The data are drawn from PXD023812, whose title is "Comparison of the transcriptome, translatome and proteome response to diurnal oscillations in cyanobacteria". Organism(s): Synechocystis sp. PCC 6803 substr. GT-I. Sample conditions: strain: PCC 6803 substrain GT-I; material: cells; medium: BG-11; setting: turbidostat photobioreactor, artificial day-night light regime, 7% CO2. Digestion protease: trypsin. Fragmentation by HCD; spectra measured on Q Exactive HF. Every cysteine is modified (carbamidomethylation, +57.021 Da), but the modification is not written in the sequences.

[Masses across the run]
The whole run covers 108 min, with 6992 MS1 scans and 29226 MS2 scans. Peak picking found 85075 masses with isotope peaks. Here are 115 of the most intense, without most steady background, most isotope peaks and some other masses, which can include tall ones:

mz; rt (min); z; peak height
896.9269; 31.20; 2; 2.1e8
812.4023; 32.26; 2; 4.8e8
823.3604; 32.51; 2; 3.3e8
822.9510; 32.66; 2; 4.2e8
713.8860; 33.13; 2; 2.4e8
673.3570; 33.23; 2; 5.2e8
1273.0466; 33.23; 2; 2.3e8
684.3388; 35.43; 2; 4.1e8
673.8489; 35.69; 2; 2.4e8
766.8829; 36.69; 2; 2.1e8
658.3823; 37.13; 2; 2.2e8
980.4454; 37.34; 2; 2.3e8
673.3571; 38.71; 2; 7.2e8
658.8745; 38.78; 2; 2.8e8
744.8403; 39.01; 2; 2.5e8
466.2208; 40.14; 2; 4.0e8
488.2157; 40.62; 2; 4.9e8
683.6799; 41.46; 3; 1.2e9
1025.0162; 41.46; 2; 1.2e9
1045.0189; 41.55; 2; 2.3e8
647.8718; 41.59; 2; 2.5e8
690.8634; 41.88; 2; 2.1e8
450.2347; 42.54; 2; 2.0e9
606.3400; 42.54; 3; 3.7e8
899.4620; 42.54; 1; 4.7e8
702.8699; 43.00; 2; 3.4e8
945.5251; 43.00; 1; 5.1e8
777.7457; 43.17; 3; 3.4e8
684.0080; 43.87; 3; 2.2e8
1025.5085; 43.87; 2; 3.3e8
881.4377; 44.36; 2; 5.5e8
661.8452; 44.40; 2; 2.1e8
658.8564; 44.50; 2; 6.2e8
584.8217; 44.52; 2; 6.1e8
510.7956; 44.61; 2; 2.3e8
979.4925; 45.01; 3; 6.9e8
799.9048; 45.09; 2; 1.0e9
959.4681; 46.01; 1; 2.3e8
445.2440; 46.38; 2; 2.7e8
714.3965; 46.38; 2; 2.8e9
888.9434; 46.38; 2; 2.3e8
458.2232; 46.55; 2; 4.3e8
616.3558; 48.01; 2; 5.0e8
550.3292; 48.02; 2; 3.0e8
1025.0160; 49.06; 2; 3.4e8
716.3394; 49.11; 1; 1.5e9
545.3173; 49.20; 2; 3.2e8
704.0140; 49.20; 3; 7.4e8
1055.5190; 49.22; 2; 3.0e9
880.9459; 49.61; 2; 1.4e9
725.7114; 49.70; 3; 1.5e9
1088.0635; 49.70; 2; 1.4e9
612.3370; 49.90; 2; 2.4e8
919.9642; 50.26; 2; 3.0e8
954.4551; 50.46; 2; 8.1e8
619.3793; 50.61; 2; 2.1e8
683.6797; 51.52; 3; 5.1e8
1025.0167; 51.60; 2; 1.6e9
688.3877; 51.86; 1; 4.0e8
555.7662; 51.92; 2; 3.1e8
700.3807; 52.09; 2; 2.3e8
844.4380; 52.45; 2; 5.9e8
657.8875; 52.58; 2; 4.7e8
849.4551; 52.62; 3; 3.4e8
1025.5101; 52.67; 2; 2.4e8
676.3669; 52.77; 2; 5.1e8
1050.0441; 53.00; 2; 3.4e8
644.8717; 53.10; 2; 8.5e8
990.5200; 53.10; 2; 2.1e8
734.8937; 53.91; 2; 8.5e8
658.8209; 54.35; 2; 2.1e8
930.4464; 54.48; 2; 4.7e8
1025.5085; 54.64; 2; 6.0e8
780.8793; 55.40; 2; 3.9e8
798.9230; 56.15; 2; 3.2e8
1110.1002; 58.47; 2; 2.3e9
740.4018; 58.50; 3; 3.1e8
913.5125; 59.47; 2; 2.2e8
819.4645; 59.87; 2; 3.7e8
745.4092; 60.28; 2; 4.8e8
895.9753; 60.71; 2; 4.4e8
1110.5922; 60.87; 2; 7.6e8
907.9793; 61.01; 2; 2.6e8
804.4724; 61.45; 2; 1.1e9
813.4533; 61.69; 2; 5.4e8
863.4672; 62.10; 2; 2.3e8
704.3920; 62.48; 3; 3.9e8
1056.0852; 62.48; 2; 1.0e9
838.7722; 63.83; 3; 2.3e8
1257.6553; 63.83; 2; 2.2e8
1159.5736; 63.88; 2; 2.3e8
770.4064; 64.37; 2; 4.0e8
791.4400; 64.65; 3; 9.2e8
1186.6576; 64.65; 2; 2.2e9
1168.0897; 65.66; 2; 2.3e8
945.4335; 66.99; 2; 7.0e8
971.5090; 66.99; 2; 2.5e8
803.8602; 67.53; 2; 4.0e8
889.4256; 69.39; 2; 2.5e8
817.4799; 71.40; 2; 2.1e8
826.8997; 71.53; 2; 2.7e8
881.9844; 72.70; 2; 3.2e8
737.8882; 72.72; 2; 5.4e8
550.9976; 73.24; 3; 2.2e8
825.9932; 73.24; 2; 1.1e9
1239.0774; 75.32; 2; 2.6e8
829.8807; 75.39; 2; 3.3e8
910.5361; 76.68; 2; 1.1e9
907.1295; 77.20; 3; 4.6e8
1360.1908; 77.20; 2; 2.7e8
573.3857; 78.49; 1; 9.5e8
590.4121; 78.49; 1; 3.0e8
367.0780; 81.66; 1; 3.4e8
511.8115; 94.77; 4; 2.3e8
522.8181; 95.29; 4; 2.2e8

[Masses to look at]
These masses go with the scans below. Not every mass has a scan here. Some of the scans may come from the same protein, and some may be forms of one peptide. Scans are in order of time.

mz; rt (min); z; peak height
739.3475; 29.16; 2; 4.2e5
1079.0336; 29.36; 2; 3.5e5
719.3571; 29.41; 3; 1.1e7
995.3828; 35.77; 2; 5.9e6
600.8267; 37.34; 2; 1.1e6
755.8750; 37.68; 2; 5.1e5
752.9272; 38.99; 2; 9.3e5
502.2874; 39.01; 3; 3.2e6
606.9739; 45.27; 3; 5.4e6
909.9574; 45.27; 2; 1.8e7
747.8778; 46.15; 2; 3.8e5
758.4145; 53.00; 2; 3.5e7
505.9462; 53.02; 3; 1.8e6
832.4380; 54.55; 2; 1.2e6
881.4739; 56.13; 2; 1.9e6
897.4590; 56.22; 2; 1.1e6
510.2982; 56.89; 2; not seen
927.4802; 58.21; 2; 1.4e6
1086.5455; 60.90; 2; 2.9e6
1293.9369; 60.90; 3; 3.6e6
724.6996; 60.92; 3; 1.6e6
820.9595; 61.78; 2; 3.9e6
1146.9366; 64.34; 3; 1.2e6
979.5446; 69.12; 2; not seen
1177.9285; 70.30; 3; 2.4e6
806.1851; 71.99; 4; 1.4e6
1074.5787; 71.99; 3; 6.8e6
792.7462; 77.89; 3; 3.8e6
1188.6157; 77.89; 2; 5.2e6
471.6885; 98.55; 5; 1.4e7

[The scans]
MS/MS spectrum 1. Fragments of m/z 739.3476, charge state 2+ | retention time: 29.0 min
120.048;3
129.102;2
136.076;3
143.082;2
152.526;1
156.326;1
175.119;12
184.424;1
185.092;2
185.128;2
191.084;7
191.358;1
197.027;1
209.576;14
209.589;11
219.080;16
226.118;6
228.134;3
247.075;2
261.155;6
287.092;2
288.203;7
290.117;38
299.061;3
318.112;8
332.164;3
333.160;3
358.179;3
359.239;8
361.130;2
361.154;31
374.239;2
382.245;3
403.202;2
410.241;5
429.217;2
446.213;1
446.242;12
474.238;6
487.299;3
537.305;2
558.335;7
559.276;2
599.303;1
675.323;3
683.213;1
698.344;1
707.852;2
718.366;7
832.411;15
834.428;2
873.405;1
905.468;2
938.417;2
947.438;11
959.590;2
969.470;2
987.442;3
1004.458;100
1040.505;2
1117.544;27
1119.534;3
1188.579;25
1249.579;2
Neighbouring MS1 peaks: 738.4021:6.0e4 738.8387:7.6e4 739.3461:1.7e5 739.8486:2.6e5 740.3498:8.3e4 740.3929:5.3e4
Fragment matches: y1 at 175.119, y2 at 288.203, y3 at 359.239, y4 at 487.299, y5 at 558.335, y6 at 718.366, y7 at 832.411, y8 at 947.438, y9 at 1004.458, y10 at 1117.544, y10++ at 559.276, y11 at 1188.579, b2 at 143.082, b3 at 290.117, b4 at 361.154, b5 at 474.238, b3-CH4SO at 226.118, b5-CH4SO at 410.241, a4 at 333.160, a5 at 446.242, internal AL at 185.128, internal AM[Oxidation]-CO at 191.084, internal AM[Oxidation] at 219.080, internal M[Oxidation]AL at 332.164, internal AM[Oxidation]AL at 403.202
Putative peptide: AAM[Oxidation]ALGDNCAQALR
P(correct): 99%
Source protein: Glycogen operon protein GlgX (glgX, P72691)

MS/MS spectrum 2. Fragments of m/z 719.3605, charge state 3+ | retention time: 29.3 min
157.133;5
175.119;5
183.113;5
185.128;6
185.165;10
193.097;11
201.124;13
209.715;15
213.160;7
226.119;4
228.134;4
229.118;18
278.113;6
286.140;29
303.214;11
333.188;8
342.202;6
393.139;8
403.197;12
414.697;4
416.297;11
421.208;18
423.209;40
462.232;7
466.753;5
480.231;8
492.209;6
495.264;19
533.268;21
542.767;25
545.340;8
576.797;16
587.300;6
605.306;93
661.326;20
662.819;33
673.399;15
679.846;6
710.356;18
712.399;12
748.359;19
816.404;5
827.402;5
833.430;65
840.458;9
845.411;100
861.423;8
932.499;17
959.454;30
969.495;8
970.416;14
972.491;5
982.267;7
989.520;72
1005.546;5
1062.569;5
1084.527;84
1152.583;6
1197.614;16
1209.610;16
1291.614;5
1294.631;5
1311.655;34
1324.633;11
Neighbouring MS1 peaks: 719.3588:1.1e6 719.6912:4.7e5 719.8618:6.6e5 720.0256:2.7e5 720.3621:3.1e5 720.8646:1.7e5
Fragment matches: y1 at 175.119, y3 at 333.188, y4 at 462.232, y5 at 533.268, y6 at 661.326, y7 at 748.359, y8 at 845.411, y8++ at 423.209, y9 at 959.454, y9++ at 480.231, b2 at 185.128, b6 at 712.399, b7 at 840.458, b8 at 969.495, b9 at 1084.527, b9++ at 542.767, b10 at 1197.614, b11 at 1311.655, y8-H2O at 827.402, y8-NH3++ at 414.697, b11-NH3 at 1294.631, a2 at 157.133, internal DI-CO at 201.124, internal IN at 228.134, internal DI at 229.118
Putative peptide: IAERIEQEDINPSQAEASR
P(correct): 99%
Source protein: Pyruvate kinase 2 (pyk2, P73534)

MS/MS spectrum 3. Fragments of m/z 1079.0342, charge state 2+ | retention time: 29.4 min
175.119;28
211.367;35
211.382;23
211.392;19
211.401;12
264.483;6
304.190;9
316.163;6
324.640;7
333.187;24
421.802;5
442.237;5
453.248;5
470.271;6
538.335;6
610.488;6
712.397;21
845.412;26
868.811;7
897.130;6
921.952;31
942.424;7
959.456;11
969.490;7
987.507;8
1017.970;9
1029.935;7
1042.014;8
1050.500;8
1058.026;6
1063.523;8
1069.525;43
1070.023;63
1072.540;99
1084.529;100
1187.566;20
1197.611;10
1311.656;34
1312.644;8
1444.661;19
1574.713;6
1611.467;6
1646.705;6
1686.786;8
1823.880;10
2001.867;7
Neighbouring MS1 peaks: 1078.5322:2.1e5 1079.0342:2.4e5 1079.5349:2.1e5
Fragment matches: y1 at 175.119, y3 at 333.187, y8 at 845.412, y9 at 959.456, y10 at 1072.540, y11 at 1187.566, y13 at 1444.661, y15 at 1686.786, y16++ at 921.952, b4 at 470.271, b6 at 712.397, b9 at 1084.529, b10 at 1197.611, b11 at 1311.656, b16 at 1823.880, y3-NH3 at 316.163, y9-NH3 at 942.424, b4-NH3 at 453.248, p-H2O++ at 1069.525, p-NH3++ at 1070.023
Putative peptide: IAERIEQEDINPSQAEASR at M+1
P(correct): 99%
Source protein: Pyruvate kinase 2 (pyk2, P73534)

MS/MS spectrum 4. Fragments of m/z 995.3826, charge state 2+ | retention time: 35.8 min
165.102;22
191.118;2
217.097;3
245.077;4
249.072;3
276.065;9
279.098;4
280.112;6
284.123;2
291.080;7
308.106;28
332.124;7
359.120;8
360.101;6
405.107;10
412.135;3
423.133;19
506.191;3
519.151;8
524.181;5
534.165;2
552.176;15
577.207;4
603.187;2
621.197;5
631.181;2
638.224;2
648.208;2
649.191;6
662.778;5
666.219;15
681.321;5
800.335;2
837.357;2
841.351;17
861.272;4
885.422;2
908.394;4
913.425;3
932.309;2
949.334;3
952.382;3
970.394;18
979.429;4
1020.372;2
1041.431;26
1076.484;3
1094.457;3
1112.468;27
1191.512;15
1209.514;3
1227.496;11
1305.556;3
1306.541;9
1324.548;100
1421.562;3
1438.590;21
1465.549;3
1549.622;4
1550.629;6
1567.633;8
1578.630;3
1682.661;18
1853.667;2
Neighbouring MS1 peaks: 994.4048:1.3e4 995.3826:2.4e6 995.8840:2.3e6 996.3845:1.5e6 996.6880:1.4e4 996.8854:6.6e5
Fragment matches: y2 at 249.072, y3 at 412.135, y5 at 681.321, y6 at 841.351, y7 at 970.394, y8 at 1041.431, y9 at 1112.468, y10 at 1227.496, y11 at 1324.548, y11++ at 662.778, y12 at 1438.590, y13 at 1567.633, y14 at 1682.661, b2 at 308.106, b3 at 423.133, b4 at 552.176, b5 at 666.219, b8 at 949.334, b9 at 1020.372, b12 at 1465.549, b13 at 1578.630, y7-H2O at 952.382, y9-H2O at 1094.457, y11-H2O at 1306.541, y12-NH3 at 1421.562, y13-H2O at 1549.622, b4-H2O at 534.165, b5-H2O at 648.208, b5-NH3 at 649.191, b7-NH3 at 861.272, b8-NH3 at 932.309, a2 at 280.112, a4 at 524.181, a5 at 638.224, a13 at 1550.629, internal DE at 245.077, internal CD at 276.065, internal YD at 279.098, internal PDA at 284.123, internal DEN at 359.120, internal CDE at 405.107, internal CDEN at 519.151
Putative peptide: FCDENPDAAECRIYDD
P(correct): 99%
Source protein: Ssl3364 protein (ssl3364, P73654)

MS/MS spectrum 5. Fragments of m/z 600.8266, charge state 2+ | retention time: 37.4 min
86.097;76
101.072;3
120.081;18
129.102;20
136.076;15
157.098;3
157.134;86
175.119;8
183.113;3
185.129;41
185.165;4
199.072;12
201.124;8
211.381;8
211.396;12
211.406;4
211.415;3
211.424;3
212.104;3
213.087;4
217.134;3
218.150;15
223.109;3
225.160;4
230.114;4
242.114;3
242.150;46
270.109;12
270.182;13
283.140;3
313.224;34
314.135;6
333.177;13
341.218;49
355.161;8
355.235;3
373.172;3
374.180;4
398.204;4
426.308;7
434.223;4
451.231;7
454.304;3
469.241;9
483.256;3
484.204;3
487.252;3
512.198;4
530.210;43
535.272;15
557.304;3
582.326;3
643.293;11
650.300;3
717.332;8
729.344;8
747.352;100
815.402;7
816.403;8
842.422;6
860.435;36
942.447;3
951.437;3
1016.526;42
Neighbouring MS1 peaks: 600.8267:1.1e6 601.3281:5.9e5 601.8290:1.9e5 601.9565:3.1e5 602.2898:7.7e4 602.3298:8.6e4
Fragment matches: y2 at 218.150, y3 at 333.177, y4 at 434.223, y5 at 535.272, y6 at 650.300, y7 at 747.352, y7++ at 374.180, y8 at 860.435, y10 at 1016.526, b2 at 185.129, b3 at 242.150, b4 at 341.218, b5 at 454.304, y1-H2O at 129.102, y2-NH3 at 201.124, y7-H2O at 729.344, y8-H2O at 842.422, a2 at 157.134, a4 at 313.224, a5 at 426.308, internal GV at 157.098, internal PD at 213.087, internal IGV at 270.182, internal PDT at 314.135, internal PDTTN[Deamidated] at 530.210, imm L/I at 86.097
Putative peptide: AIGVIPDTTN[Deamidated]AK
P(correct): 99%
Source protein: Sll0224 protein (sll0224, P72707)

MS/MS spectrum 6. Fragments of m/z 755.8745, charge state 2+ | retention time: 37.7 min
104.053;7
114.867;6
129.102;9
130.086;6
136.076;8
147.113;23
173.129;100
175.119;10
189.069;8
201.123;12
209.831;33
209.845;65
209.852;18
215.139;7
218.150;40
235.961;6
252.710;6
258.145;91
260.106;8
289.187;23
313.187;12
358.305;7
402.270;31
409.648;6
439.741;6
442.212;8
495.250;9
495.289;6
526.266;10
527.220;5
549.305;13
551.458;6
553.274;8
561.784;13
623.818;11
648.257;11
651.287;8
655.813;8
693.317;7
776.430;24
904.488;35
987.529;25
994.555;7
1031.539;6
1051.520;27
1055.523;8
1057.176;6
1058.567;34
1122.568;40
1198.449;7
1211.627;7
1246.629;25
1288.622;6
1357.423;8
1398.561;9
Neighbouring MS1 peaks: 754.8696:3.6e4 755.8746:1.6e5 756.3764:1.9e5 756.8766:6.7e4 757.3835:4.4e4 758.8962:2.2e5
Fragment matches: y1 at 147.113, y2 at 218.150, y3 at 289.187, y4 at 402.270, y5 at 549.305, y7 at 776.430, y8 at 904.488, y9 at 1051.520, y9++ at 526.266, y10 at 1122.568, y10++ at 561.784, y12++ at 655.813, b2 at 201.123, b3 at 258.145, y1-H2O at 129.102, y1-NH3 at 130.086, y9-CH4SO at 987.529, y10-CH4SO at 1058.567, y10-NH3++ at 553.274, y12-CH4SO at 1246.629, y12-CH4SO++ at 623.818, b5-H2O at 442.212, a2 at 173.129, internal GM at 189.069, internal GMA at 260.106, imm M at 104.053
Putative peptide: SIGMAM[Oxidation]QNLM[Oxidation]LAAK
P(correct): 99%
Source protein: Protein DrgA (drgA, Q55233)

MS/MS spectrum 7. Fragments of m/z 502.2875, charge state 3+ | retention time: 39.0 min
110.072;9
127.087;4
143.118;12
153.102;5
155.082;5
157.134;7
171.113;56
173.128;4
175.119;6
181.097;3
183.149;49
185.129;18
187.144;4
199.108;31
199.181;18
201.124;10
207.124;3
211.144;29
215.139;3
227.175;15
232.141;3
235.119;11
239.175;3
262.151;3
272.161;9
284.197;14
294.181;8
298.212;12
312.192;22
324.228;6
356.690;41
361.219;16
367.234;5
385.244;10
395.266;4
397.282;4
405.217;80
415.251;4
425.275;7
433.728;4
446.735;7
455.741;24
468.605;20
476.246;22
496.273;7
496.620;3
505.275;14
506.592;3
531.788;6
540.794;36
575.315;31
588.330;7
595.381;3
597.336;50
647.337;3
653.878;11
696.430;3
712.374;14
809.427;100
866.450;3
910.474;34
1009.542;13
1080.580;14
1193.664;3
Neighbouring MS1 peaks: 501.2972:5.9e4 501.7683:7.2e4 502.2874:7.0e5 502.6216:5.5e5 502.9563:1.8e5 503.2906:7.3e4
Fragment matches: y1 at 175.119, y2 at 262.151, y3 at 361.219, y4 at 476.246, y5 at 575.315, y6 at 712.374, y6++ at 356.690, y7 at 809.427, y7++ at 405.217, y8 at 910.474, y8++ at 455.741, y9 at 1009.542, y9++ at 505.275, y10 at 1080.580, y10++ at 540.794, y11 at 1193.664, y11++ at 597.336, y12++ at 653.878, y13+++ at 468.605, b2 at 199.108, b3 at 312.192, b4 at 425.275, b6 at 595.381, b7 at 696.430, y8-H2O++ at 446.735, y9-H2O++ at 496.273, y10-H2O++ at 531.788, y11-H2O++ at 588.330, b2-H2O at 181.097, b3-H2O at 294.181, a2 at 171.113, a3 at 284.197, a4 at 397.282, internal LA-CO at 157.134, internal VT-CO at 173.128, internal PI-CO at 183.149, internal LA at 185.129, internal IL-CO at 199.181, internal VT at 201.124, internal PH-CO at 207.124, internal PI at 211.144, internal IL at 227.175, internal PH at 235.119, internal AVT at 272.161, internal ILA at 298.212, internal PIL at 324.228, internal LAVT at 385.244, internal PILA at 395.266, imm H at 110.072
Putative peptide: TPILAVTPHVDVSR
P(correct): 99%
Source protein: Pyruvate kinase 2 (pyk2, P73534)

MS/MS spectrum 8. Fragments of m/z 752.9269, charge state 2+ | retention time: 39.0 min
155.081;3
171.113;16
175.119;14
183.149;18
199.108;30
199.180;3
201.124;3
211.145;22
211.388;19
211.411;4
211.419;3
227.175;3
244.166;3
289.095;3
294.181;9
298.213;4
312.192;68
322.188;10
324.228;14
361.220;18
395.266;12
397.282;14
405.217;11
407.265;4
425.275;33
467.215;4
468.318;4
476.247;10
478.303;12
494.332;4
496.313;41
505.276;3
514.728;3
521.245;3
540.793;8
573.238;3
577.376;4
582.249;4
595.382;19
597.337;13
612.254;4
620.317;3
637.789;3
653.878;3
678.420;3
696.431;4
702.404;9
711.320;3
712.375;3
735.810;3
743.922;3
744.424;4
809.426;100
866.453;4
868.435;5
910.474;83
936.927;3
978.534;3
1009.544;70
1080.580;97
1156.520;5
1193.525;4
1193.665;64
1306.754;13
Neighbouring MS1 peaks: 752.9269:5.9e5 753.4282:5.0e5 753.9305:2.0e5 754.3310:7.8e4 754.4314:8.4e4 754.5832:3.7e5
Same neutral mass as scan 7, in a different charge state and at about the same time. Shared peaks include that scan's y8, y9, y9++, y10, y10++, y11, y11++ and y12++.
Fragment matches: y1 at 175.119, y3 at 361.220, y4 at 476.247, y6 at 712.375, y7 at 809.426, y7++ at 405.217, y8 at 910.474, y9 at 1009.544, y9++ at 505.276, y10 at 1080.580, y10++ at 540.793, y11 at 1193.665, y11++ at 597.337, y12 at 1306.754, y12++ at 653.878, y13++ at 702.404, b2 at 199.108, b3 at 312.192, b4 at 425.275, b5 at 496.313, b6 at 595.382, b7 at 696.431, b3-H2O at 294.181, b4-H2O at 407.265, b5-H2O at 478.303, b6-H2O at 577.376, b7-H2O at 678.420, a2 at 171.113, a4 at 397.282, a5 at 468.318, p-H2O++ at 743.922, internal PI-CO at 183.149, internal IL-CO at 199.180, internal VT at 201.124, internal PI at 211.145, internal IL at 227.175, internal ILA at 298.213, internal PIL at 324.228, internal PILA at 395.266, internal PILAV at 494.332, p-H2O++ iso1 at 744.424
Putative peptide: TPILAVTPHVDVSR
P(correct): 99%
Source protein: Pyruvate kinase 2 (pyk2, P73534)

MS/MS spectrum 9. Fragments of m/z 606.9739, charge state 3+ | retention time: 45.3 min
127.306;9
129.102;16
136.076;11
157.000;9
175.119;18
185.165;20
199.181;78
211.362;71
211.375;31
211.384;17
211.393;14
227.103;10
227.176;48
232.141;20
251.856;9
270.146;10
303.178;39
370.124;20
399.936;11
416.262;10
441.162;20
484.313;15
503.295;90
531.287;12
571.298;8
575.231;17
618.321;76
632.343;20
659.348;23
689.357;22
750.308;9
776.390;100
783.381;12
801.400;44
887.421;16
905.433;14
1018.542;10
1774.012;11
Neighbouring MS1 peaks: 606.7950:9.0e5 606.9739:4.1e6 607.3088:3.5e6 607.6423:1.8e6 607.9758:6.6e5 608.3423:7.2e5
Fragment matches: y1 at 175.119, y2 at 232.141, y3 at 303.178, y4 at 416.262, y5 at 503.295, y6 at 618.321, y7 at 689.357, y8 at 776.390, y9 at 905.433, b2 at 227.176, b5 at 484.313, b8 at 801.400, y9-H2O at 887.421, b8-H2O at 783.381, a2 at 199.181
Putative peptide: IITGVDSDLESADSLAGR
P(correct): 99%
Source protein: Sll0224 protein (sll0224, P72707)

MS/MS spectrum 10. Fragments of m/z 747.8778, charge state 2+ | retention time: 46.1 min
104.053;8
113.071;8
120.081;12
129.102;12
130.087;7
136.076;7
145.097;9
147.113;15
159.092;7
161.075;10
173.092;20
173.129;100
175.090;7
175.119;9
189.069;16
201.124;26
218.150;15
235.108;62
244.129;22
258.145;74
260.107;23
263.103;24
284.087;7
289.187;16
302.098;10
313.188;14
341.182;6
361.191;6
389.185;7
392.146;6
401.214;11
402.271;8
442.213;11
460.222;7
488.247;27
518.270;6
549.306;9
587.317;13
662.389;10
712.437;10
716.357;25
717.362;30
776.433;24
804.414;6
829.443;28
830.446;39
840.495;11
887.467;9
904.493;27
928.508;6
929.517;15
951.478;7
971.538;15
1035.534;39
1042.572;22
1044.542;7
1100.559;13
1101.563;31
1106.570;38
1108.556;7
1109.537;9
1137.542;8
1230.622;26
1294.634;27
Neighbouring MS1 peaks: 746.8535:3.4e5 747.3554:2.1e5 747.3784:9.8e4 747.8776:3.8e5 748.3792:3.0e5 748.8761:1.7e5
Compared with scan 6, this peptide measures about 15.99 Da lighter. Recurring here: that scan's b3, y1, y2, y3, y4, y5, y7 and y8. Moved by the same mass, divided by the ion's charge: that scan's y9 to 1035.534, y9++ to 518.270, y10 to 1106.570.
Fragment matches: y1 at 147.113, y2 at 218.150, y3 at 289.187, y4 at 402.271, y5 at 549.306, y6 at 662.389, y7 at 776.433, y8 at 904.493, y9 at 1035.534, y9++ at 518.270, y10 at 1106.570, y12 at 1294.634, b2 at 201.124, b3 at 258.145, b4 at 389.185, b5 at 460.222, y1-H2O at 129.102, y1-NH3 at 130.087, y7-CH4SO at 712.437, y8-CH4SO at 840.495, y8-NH3 at 887.467, y9-CH4SO at 971.538, y10-CH4SO at 1042.572, b5-H2O at 442.213, a2 at 173.129, a4 at 361.191, internal GM-CO at 161.075, internal GM at 189.069, internal MQ at 260.107, imm M at 104.053
Putative peptide: SIGMAMQNLM[Oxidation]LAAK
P(correct): 99%
Source protein: Protein DrgA (drgA, Q55233)
Probable co-eluting peptide: DFEGDVIEVSPER, charge 2, m/z 746.35; its peaks: y1 at 175.119, b2 at 263.103, b3 at 392.146, y3 at 401.214, y4 at 488.247, y5 at 587.317, y6 at 716.357, y7 at 829.443, y8 at 928.508, y10 at 1100.559

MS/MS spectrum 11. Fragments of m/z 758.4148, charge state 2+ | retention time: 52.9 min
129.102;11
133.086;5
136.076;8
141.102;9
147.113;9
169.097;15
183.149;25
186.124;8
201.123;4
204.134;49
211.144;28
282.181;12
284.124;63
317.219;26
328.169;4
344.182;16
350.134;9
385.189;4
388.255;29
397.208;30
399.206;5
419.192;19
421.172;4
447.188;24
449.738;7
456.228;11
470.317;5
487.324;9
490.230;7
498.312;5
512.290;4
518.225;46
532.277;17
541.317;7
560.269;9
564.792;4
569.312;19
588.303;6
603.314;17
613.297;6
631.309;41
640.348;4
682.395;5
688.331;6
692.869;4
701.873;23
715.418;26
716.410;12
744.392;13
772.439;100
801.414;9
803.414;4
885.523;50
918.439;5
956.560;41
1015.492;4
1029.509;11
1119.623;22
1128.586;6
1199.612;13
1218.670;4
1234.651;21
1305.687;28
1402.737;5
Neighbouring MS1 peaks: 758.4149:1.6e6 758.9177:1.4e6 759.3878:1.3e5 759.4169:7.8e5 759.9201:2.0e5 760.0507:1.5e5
Fragment matches: y1 at 147.113, y2 at 204.134, y3 at 317.219, y4 at 388.255, y5 at 487.324, y7 at 715.418, y8 at 772.439, y9 at 885.523, y10 at 956.560, y11 at 1119.623, y12 at 1234.651, y13 at 1305.687, y14 at 1402.737, y14++ at 701.873, b2 at 211.144, b3 at 282.181, b4 at 397.208, b5 at 560.269, b6 at 631.309, b7 at 744.392, b8 at 801.414, b10 at 1029.509, b11 at 1128.586, b12 at 1199.612, y1-H2O at 129.102, y2-H2O at 186.124, y14-H2O++ at 692.869, b6-H2O at 613.297, a2 at 183.149, a5 at 532.277, a6 at 603.314, internal PA-CO at 141.102, internal PA at 169.097, internal PAD at 284.124, internal PMV at 328.169, internal ADY at 350.134, internal GPMV at 385.189, internal IGPM at 399.206, internal ADYA at 421.172, internal PADY at 447.188, internal PMVAI at 512.290, internal PADYA at 518.225, internal PMVAIG at 569.312, imm Y at 136.076
Putative peptide: LPADYAIGPMVAIGK
P(correct): 99%
Source protein: Protein DrgA (drgA, Q55233)

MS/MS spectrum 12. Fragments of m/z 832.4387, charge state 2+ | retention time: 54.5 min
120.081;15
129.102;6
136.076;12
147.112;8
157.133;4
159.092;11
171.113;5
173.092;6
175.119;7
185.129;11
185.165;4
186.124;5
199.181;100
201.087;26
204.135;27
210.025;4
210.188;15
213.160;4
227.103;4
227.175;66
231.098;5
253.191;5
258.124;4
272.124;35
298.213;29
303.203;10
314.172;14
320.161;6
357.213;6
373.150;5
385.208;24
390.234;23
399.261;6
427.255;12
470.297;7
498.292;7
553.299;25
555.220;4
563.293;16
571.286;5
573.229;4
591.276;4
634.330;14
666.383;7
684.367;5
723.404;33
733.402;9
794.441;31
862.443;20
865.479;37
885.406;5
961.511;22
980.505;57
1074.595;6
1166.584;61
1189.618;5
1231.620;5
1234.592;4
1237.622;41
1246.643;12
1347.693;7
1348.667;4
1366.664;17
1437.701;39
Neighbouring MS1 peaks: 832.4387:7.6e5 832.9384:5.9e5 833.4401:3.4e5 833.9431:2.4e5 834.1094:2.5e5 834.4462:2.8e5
Fragment matches: y1 at 147.112, y2 at 204.135, y3 at 303.203, y4 at 390.234, y5 at 553.299, y6 at 666.383, y7 at 723.404, y8 at 794.441, y9 at 865.479, y10 at 980.505, y11 at 1166.584, y12 at 1237.622, y13 at 1366.664, y14 at 1437.701, b2 at 227.175, b3 at 298.213, b4 at 427.255, b5 at 498.292, b6 at 684.367, y1-H2O at 129.102, y2-H2O at 186.124, a2 at 199.181, a4 at 399.261, a5 at 470.297, internal IA-CO at 157.133, internal GL at 171.113, internal AE-CO at 173.092, internal IA at 185.129, internal AE at 201.087, internal AW at 258.124, internal AEA at 272.124, internal IAE at 314.172, internal AWD at 373.150, internal IAEA at 385.208, imm Y at 136.076, imm W at 159.092
Putative peptide: LIAEAWDAAGLYSVGK
P(correct): 99%
Source protein: Glycogen operon protein GlgX (glgX, P72691)

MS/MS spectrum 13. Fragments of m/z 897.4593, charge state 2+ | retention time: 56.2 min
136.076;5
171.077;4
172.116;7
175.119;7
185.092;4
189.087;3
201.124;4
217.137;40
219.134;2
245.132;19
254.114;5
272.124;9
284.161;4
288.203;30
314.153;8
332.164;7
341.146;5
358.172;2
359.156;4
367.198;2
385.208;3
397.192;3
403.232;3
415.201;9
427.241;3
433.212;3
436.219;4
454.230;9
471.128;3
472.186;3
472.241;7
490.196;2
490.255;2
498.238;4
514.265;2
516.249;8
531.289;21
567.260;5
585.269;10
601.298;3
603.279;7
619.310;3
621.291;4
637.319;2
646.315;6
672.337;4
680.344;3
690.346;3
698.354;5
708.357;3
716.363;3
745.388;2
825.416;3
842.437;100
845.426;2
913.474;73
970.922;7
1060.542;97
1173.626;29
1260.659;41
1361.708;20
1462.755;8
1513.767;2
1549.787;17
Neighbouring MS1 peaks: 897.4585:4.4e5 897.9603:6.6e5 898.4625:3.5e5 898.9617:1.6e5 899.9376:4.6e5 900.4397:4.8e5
Fragment matches: y1 at 175.119, y2 at 288.203, y3 at 403.232, y4 at 531.289, y5 at 646.315, y6 at 745.388, y7 at 842.437, y8 at 913.474, y9 at 1060.542, y10 at 1173.626, y11 at 1260.659, y12 at 1361.708, y13 at 1462.755, y14 at 1549.787, b2 at 245.132, b3 at 332.164, b4 at 433.212, b6 at 621.291, y4-NH3 at 514.265, y7-NH3 at 825.416, b3-H2O at 314.153, b4-H2O at 415.201, b5-H2O at 516.249, b6-H2O at 603.279, b7-H2O at 716.363, a2 at 217.137, internal ST-H2O at 171.077, internal ST at 189.087, internal IS at 201.124
Putative peptide: MISTTSLFAPVDQDLR
P(correct): 99%
Source protein: Prenyl transferase (preA, P72580)

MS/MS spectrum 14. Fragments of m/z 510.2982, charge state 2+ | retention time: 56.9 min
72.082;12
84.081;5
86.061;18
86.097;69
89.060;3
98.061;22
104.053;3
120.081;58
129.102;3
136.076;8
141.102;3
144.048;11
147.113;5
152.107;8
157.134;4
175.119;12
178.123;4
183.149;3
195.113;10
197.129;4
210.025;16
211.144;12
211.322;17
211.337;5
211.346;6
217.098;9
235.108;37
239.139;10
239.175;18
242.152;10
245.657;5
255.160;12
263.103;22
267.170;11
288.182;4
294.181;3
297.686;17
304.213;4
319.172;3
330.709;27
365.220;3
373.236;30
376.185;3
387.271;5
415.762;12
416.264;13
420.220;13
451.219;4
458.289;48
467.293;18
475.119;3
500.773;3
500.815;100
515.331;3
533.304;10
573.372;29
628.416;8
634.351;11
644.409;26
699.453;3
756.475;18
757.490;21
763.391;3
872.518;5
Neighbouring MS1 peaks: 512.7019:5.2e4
Fragment matches: y1 at 175.119, y3 at 387.271, y5 at 573.372, y6 at 644.409, y7 at 757.490, y8 at 872.518, b2 at 263.103, b3 at 376.185, a2 at 235.108, imm V at 72.082, imm L/I at 86.097, imm F at 120.081
Putative peptide: FDLASVLVR
P(correct): 99%
Source protein: Glycogen operon protein GlgX (glgX, P72691)

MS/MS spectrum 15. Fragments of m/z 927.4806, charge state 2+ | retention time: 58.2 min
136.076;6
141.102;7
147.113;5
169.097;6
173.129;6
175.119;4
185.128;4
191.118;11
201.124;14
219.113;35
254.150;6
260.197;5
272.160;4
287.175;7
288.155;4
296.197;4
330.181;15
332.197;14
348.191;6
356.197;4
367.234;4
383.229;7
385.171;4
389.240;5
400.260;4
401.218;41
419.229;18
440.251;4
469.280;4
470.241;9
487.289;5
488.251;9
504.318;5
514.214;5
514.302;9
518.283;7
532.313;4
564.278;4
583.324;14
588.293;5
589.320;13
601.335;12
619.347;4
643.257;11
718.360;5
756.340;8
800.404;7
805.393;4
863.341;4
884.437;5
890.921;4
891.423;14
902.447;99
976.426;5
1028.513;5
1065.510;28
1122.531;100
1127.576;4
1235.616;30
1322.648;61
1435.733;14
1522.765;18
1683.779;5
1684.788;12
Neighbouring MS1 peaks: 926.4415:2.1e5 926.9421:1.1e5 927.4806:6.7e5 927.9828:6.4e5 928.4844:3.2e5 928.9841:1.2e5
Fragment matches: y1 at 147.113, y2 at 260.197, y3 at 389.240, y4 at 518.283, y5 at 589.320, y6 at 718.360, y7 at 805.393, y8 at 902.447, y9 at 1065.510, y10 at 1122.531, y11 at 1235.616, y12 at 1322.648, y13 at 1435.733, y14 at 1522.765, b2 at 219.113, b3 at 332.197, b4 at 419.229, b5 at 532.313, b6 at 619.347, y8-H2O at 884.437, b4-H2O at 401.218, b5-H2O at 514.302, b6-H2O at 601.335, a2 at 191.118, a5 at 504.318, internal LS-CO at 173.129, internal AL at 185.128, internal LS at 201.124, internal ALS-H2O at 254.150, internal ALS at 272.160, internal SLS at 288.155, internal PSEA at 385.171, internal PSEAE at 514.214, internal PSEAEE at 643.257, imm Y at 136.076
Putative peptide: FALSLSLGYPSEAEELK
P(correct): 99%
Source protein: MoxR protein (moxR, Q55419)

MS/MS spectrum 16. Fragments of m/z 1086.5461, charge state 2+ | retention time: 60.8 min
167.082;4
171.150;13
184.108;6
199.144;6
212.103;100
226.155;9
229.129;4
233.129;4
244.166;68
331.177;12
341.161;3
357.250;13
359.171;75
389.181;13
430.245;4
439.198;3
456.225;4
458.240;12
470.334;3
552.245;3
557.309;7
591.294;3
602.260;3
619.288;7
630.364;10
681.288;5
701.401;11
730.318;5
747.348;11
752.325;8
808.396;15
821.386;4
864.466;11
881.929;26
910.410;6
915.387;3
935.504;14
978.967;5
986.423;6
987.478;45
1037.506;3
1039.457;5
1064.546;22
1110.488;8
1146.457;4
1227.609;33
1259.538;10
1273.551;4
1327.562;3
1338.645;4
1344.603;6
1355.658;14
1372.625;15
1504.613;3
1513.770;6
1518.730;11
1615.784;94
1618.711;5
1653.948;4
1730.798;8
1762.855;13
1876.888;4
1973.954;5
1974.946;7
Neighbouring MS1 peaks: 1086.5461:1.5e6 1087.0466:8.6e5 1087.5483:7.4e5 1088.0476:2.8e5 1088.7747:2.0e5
Fragment matches: y2 at 244.166, y3 at 357.250, y4 at 470.334, y5 at 630.364, y6 at 701.401, y7 at 864.466, y8 at 935.504, y9 at 1064.546, y10 at 1227.609, y11 at 1355.658, y12 at 1518.730, y13 at 1615.784, y13++ at 808.396, y14 at 1762.855, y14++ at 881.929, y15 at 1876.888, y16 at 1973.954, y16++ at 987.478, b2 at 199.144, b5 at 557.309, y2-H2O at 226.155, y11-NH3 at 1338.645, y16-NH3++ at 978.967, a2 at 171.150, internal PN-CO at 184.108, internal PN at 212.103, internal PNF at 359.171, internal PYQ at 389.181, internal PNFP at 456.225, internal VPNF at 458.240, internal PYQY at 552.245, internal PNFPY at 619.288, internal PYQYE at 681.288, internal PNFPYQ at 747.348, internal PYQYEA at 752.325, y16 iso1 at 1974.946
Putative peptide: VVPNFPYQYEAYACLLPK
P(correct): 99%
Source protein: Sll0224 protein (sll0224, P72707)

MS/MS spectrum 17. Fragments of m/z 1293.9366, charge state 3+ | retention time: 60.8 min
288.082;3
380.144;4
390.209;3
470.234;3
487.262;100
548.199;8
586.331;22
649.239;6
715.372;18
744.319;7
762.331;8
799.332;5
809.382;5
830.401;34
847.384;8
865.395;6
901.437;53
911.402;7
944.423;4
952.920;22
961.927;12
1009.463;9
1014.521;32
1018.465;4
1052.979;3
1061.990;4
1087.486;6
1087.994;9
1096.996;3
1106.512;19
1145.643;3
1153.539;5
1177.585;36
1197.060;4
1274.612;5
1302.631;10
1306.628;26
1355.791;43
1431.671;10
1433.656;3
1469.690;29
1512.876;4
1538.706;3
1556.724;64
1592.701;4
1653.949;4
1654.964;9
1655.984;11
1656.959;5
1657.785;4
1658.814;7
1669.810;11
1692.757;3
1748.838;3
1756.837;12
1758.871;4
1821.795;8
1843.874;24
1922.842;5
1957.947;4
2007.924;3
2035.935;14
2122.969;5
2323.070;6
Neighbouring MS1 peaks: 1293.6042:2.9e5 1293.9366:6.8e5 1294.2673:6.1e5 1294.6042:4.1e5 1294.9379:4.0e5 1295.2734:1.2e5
Fragment matches: y4 at 390.209, y5 at 487.262, y6 at 586.331, y7 at 715.372, y8 at 830.401, y9 at 901.437, y10 at 1014.521, y11 at 1177.585, y12 at 1306.628, y13 at 1469.690, y14 at 1556.724, y15 at 1669.810, y16 at 1756.837, y17 at 1843.874, b3 at 288.082, b5 at 548.199, b7 at 762.331, b10 at 1106.512, b12 at 1302.631, b13 at 1431.671, b15 at 1692.757, b16 at 1821.795, b16++ at 911.402, b17 at 1922.842, b17++ at 961.927, b18 at 2035.935, b18++ at 1018.465, b19 at 2122.969, b19++ at 1061.990, b21 at 2323.070, y5-NH3 at 470.234, y14-H2O at 1538.706, y30-NH3++ at 1657.785, b7-H2O at 744.319, b17-H2O++ at 952.920, b18-H2O++ at 1009.463, b19-H2O++ at 1052.979, b20-NH3++ at 1096.996, b21-NH3++ at 1153.539, a18 at 2007.924, internal SYE at 380.144
Putative peptide: N[Deamidated]GDPYTLTSRPVECTETISSISYEYLADEVPSGAR at M+1
P(correct): 90%
Source protein: Pyruvate kinase 2 (pyk2, P73534)

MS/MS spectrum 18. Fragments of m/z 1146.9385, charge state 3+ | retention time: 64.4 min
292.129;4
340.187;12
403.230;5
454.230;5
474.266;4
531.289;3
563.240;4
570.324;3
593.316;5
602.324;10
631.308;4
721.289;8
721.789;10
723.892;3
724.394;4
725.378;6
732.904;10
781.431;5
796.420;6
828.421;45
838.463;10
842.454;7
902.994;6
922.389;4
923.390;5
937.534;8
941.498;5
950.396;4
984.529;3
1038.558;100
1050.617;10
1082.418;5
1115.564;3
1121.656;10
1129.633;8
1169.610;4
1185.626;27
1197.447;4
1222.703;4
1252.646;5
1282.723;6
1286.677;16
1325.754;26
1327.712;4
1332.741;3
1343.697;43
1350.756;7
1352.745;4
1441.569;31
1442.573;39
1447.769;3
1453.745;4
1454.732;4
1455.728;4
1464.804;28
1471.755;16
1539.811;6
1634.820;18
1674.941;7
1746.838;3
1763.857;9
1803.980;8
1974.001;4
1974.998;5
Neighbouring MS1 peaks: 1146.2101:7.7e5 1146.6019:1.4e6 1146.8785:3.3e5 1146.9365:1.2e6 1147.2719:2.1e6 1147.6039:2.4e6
Fragment matches: y3 at 403.230, y4 at 531.289, y5 at 602.324, y7 at 828.421, y8 at 941.498, y9 at 1038.558, y10 at 1185.626, y10++ at 593.316, y11 at 1286.677, y12 at 1343.697, y13 at 1471.755, y14 at 1634.820, y15 at 1763.857, y17 at 1974.001, b7 at 838.463, b8 at 937.534, b9 at 1050.617, b10 at 1121.656, b11 at 1222.703, b12 at 1350.756, b13 at 1464.804, b13++ at 732.904, b14++ at 781.431, b15 at 1674.941, b16 at 1803.980, y13-H2O at 1453.745, y13-NH3 at 1454.732, y15-NH3 at 1746.838, b12-H2O at 1332.741, b13-NH3 at 1447.769, b13-H2O++ at 723.892, b13-NH3++ at 724.394, internal YQ at 292.129, internal PIE at 340.187, internal NPIE at 454.230, internal PIEYQ at 631.308, internal PHPFFV at 725.378, y13-NH3 iso1 at 1455.728, y17 iso1 at 1974.998
Putative peptide: LVPHPFFVIATQNPIEYQGTFPLPEAQLDR at M+1
P(correct): 99%
Source protein: MoxR protein (moxR, Q55419)

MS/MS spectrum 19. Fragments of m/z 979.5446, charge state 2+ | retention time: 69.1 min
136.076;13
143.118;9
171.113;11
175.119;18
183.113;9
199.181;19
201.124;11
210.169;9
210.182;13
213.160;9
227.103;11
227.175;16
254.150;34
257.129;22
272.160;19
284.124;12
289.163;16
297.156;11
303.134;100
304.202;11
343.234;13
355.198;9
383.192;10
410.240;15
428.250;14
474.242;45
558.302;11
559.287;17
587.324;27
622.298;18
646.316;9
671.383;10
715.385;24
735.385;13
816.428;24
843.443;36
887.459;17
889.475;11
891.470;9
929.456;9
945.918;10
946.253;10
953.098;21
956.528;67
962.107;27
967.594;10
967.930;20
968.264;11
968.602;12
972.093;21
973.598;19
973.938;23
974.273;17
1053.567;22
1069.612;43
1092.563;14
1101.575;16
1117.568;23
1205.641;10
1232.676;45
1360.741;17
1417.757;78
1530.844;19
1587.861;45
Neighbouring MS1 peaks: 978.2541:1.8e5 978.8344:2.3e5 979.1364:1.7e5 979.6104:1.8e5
Fragment matches: y1 at 175.119, y2 at 289.163, y4 at 474.242, y5 at 587.324, y6 at 715.385, y7 at 843.443, y8 at 956.528, y9 at 1069.612, y10 at 1232.676, y11 at 1360.741, y12 at 1417.757, y13 at 1530.844, y14 at 1587.861, b2 at 201.124, b3 at 272.160, b5 at 428.250, b9 at 889.475, b2-H2O at 183.113, b3-H2O at 254.150, b5-H2O at 410.240, internal AV-CO at 143.118, internal AV at 171.113, internal IL-CO at 199.181, internal IL at 227.175, imm Y at 136.076
Putative peptide: LSAVGLGQYILQQLGQNR
P(correct): 99%
Source protein: UPF0758 protein sll0766 (sll0766, P52601)

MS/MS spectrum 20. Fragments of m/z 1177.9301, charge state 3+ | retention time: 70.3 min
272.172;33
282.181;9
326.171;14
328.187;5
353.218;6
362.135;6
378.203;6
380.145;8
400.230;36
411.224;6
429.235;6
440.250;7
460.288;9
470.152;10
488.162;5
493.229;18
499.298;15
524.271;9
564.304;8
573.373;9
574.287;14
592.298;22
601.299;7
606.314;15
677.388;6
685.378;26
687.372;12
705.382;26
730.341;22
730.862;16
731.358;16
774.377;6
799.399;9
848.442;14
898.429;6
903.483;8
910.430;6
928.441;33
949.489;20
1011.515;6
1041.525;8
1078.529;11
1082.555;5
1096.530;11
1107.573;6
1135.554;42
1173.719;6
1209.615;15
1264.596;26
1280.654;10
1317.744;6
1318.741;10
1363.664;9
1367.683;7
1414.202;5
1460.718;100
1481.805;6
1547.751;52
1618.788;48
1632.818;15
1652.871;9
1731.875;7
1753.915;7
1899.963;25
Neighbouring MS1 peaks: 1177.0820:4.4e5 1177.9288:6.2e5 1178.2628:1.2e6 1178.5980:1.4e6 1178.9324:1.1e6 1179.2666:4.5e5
Fragment matches: y2 at 272.172, y3 at 400.230, y4 at 499.298, y5 at 685.378, y6 at 848.442, y7 at 949.489, y8 at 1078.529, y9 at 1135.554, y10 at 1264.596, y11 at 1363.664, y12 at 1460.718, y12++ at 730.862, y13 at 1547.751, y13++ at 774.377, y14 at 1618.788, y15 at 1731.875, y17 at 1899.963, y25++ at 1414.202, b3 at 328.187, b4 at 429.235, b5 at 592.298, b6 at 705.382, b8 at 903.483, b14 at 1632.818, b4-H2O at 411.224, b5-H2O at 574.287, b6-H2O at 687.372, a5 at 564.304, a6 at 677.388, internal PAI at 282.181, internal PLD at 326.171, internal PAIA at 353.218, internal DTY-H2O at 362.135, internal TYL at 378.203, internal DTY at 380.145, internal PAIAS at 440.250, internal DTYL at 493.229, internal PTPLD at 524.271, internal PLDFQ at 601.299, internal PLDFQE at 730.341, y12++ iso1 at 731.358
Putative peptide: LVDTYLPTPLDFQEPAIASPVEGETYWVQPR
P(correct): 99%
Source protein: Glycogen operon protein GlgX (glgX, P72691)

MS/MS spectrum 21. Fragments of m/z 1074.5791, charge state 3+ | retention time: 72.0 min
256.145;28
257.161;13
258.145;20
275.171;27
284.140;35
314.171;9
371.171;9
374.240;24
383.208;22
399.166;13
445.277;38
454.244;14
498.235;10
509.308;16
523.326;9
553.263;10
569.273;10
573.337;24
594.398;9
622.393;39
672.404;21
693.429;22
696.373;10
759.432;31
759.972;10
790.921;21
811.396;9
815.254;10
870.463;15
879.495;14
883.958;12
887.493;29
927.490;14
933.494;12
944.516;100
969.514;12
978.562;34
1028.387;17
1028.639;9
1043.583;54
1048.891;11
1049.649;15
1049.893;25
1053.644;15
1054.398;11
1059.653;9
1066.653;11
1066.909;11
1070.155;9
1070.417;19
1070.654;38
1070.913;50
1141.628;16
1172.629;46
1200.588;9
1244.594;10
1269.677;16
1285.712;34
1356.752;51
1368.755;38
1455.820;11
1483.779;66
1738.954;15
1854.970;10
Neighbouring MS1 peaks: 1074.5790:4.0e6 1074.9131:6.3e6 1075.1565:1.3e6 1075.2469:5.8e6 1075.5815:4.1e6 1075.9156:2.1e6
Fragment matches: y2 at 275.171, y3 at 374.240, y4 at 445.277, y5 at 573.337, y6 at 672.404, y7 at 759.432, y8 at 887.493, y9 at 944.516, y10 at 1043.583, y11 at 1172.629, y12 at 1285.712, y13 at 1356.752, y14 at 1455.820, y16 at 1738.954, y17++ at 927.490, b6 at 509.308, b7 at 622.393, b8 at 693.429, b10 at 879.495, b11 at 978.562, b12 at 1141.628, b13 at 1269.677, b14 at 1368.755, b15 at 1483.779, y2-H2O at 257.161, y2-NH3 at 258.145, y8-NH3 at 870.463, a7 at 594.398, internal PW-CO at 256.145, internal PW at 284.140, internal ALE at 314.171, internal PWV at 383.208, internal DPW at 399.166, internal PWVA at 454.244, internal VDPW at 498.235, internal PWVALE at 696.373
Putative peptide: VALGPAIAGEVYQVDPWVALEVGQSVQAVQK
P(correct): 99%
Source protein: Purine nucleoside phosphorylase slr1573 (slr1573, P74606)

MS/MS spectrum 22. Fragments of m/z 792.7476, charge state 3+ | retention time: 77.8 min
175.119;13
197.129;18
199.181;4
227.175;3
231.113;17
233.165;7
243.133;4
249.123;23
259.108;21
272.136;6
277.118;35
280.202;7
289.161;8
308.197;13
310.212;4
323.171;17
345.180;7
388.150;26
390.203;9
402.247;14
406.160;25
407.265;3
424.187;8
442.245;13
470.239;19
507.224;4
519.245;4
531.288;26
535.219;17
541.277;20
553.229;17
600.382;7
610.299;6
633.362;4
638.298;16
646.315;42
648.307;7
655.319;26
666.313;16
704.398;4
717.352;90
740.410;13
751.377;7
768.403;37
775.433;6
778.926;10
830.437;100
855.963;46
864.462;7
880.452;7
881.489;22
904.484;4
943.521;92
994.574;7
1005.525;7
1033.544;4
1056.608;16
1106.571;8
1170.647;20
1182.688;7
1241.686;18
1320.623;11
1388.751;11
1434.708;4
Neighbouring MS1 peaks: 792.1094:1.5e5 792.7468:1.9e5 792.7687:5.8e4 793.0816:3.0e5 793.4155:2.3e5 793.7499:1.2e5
Fragment matches: y1 at 175.119, y2 at 289.161, y3 at 402.247, y4 at 531.288, y5 at 646.315, y6 at 717.352, y7 at 830.437, y8 at 943.521, y9 at 1056.608, y10 at 1170.647, y11 at 1241.686, y12 at 1388.751, y14++ at 778.926, y16++ at 855.963, b2 at 277.118, b3 at 406.160, b4 at 553.229, b5 at 666.313, b12 at 1320.623, y2-NH3 at 272.136, b2-H2O at 259.108, b3-H2O at 388.150, b4-H2O at 535.219, b5-H2O at 648.307, a2 at 249.123, internal IL-CO at 199.181, internal IL at 227.175, internal EI at 243.133, internal PGPA at 323.171, internal EFL at 390.203, internal FEF at 424.187, internal PGPAF at 470.239, internal PGPAFA at 541.277
Putative peptide: EFEFLPGPAFANILLADEINR
P(correct): 99%
Source protein: MoxR protein (moxR, Q55419)

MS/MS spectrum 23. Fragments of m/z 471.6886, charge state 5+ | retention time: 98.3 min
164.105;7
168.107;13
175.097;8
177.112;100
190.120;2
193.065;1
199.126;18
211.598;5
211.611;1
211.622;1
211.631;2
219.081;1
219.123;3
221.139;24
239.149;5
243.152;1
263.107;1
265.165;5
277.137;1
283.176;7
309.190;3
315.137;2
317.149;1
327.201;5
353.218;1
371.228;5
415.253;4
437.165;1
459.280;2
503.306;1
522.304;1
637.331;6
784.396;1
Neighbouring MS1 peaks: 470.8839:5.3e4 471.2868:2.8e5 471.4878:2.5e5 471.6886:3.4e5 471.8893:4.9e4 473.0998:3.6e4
Fragment matches: none made
Putative peptide: none found

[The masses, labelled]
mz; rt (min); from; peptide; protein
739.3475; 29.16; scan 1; AAM[Oxidation]ALGDNCAQALR; glgX
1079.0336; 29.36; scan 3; IAERIEQEDINPSQAEASR at M+1; pyk2
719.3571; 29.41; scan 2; IAERIEQEDINPSQAEASR; pyk2
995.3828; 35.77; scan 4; FCDENPDAAECRIYDD; Ssl3364 protein (P73654)
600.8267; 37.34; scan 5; AIGVIPDTTN[Deamidated]AK; Sll0224 protein (P72707)
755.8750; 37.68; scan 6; SIGMAM[Oxidation]QNLM[Oxidation]LAAK; drgA
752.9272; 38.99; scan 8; TPILAVTPHVDVSR; pyk2
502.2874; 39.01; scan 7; TPILAVTPHVDVSR; pyk2
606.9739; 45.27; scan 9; IITGVDSDLESADSLAGR; Sll0224 protein (P72707)
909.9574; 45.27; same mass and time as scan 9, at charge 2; IITGVDSDLESADSLAGR; Sll0224 protein (P72707)
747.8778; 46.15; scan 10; SIGMAMQNLM[Oxidation]LAAK; drgA
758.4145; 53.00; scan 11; LPADYAIGPMVAIGK; drgA
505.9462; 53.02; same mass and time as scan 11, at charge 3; LPADYAIGPMVAIGK; drgA
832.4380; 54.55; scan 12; LIAEAWDAAGLYSVGK; glgX
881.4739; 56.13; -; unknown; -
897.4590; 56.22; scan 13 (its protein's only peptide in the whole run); MISTTSLFAPVDQDLR; preA (rests on one peptide)
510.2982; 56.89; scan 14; FDLASVLVR; glgX
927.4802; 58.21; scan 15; FALSLSLGYPSEAEELK; moxR
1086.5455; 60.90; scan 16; VVPNFPYQYEAYACLLPK; Sll0224 protein (P72707)
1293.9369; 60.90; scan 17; N[Deamidated]GDPYTLTSRPVECTETISSISYEYLADEVPSGAR at M+1; pyk2
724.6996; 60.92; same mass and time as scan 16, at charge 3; VVPNFPYQYEAYACLLPK; Sll0224 protein (P72707)
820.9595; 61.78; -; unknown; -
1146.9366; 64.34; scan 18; LVPHPFFVIATQNPIEYQGTFPLPEAQLDR at M+1; moxR
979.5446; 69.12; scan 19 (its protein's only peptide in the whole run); LSAVGLGQYILQQLGQNR; sll0766 (rests on one peptide)
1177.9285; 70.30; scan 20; LVDTYLPTPLDFQEPAIASPVEGETYWVQPR; glgX
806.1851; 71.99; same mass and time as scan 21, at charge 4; VALGPAIAGEVYQVDPWVALEVGQSVQAVQK; slr1573
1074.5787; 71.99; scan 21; VALGPAIAGEVYQVDPWVALEVGQSVQAVQK; slr1573
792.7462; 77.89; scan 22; EFEFLPGPAFANILLADEINR; moxR
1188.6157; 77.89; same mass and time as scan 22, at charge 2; EFEFLPGPAFANILLADEINR; moxR
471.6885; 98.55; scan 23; unknown; -

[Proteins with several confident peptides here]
- Scans 1, 12, 14 and 20: 4 peptides of Glycogen operon protein GlgX (glgX, P72691). These scans cover residues 126-139, 347-355, 387-402 and 708-738 of its 746 residues.
- Scans 2, 3, 7, 8 and 17: 3 peptides of Pyruvate kinase 2 (pyk2, P73534). These scans cover residues 94-128, 338-356 and 399-412 of its 591 residues.
- Scans 5, 9 and 16: 3 peptides of Sll0224 protein (sll0224, P72707). These scans cover residues 130-159 and 213-230 of its 298 residues.
- Scans 6, 10 and 11: 2 peptides of Protein DrgA (drgA, Q55233). These scans cover residues 127-140 and 163-177 of its 210 residues.
- Scans 15, 18 and 22: 3 peptides of MoxR protein (moxR, Q55419). These scans cover residues 87-107 and 133-179 of its 303 residues.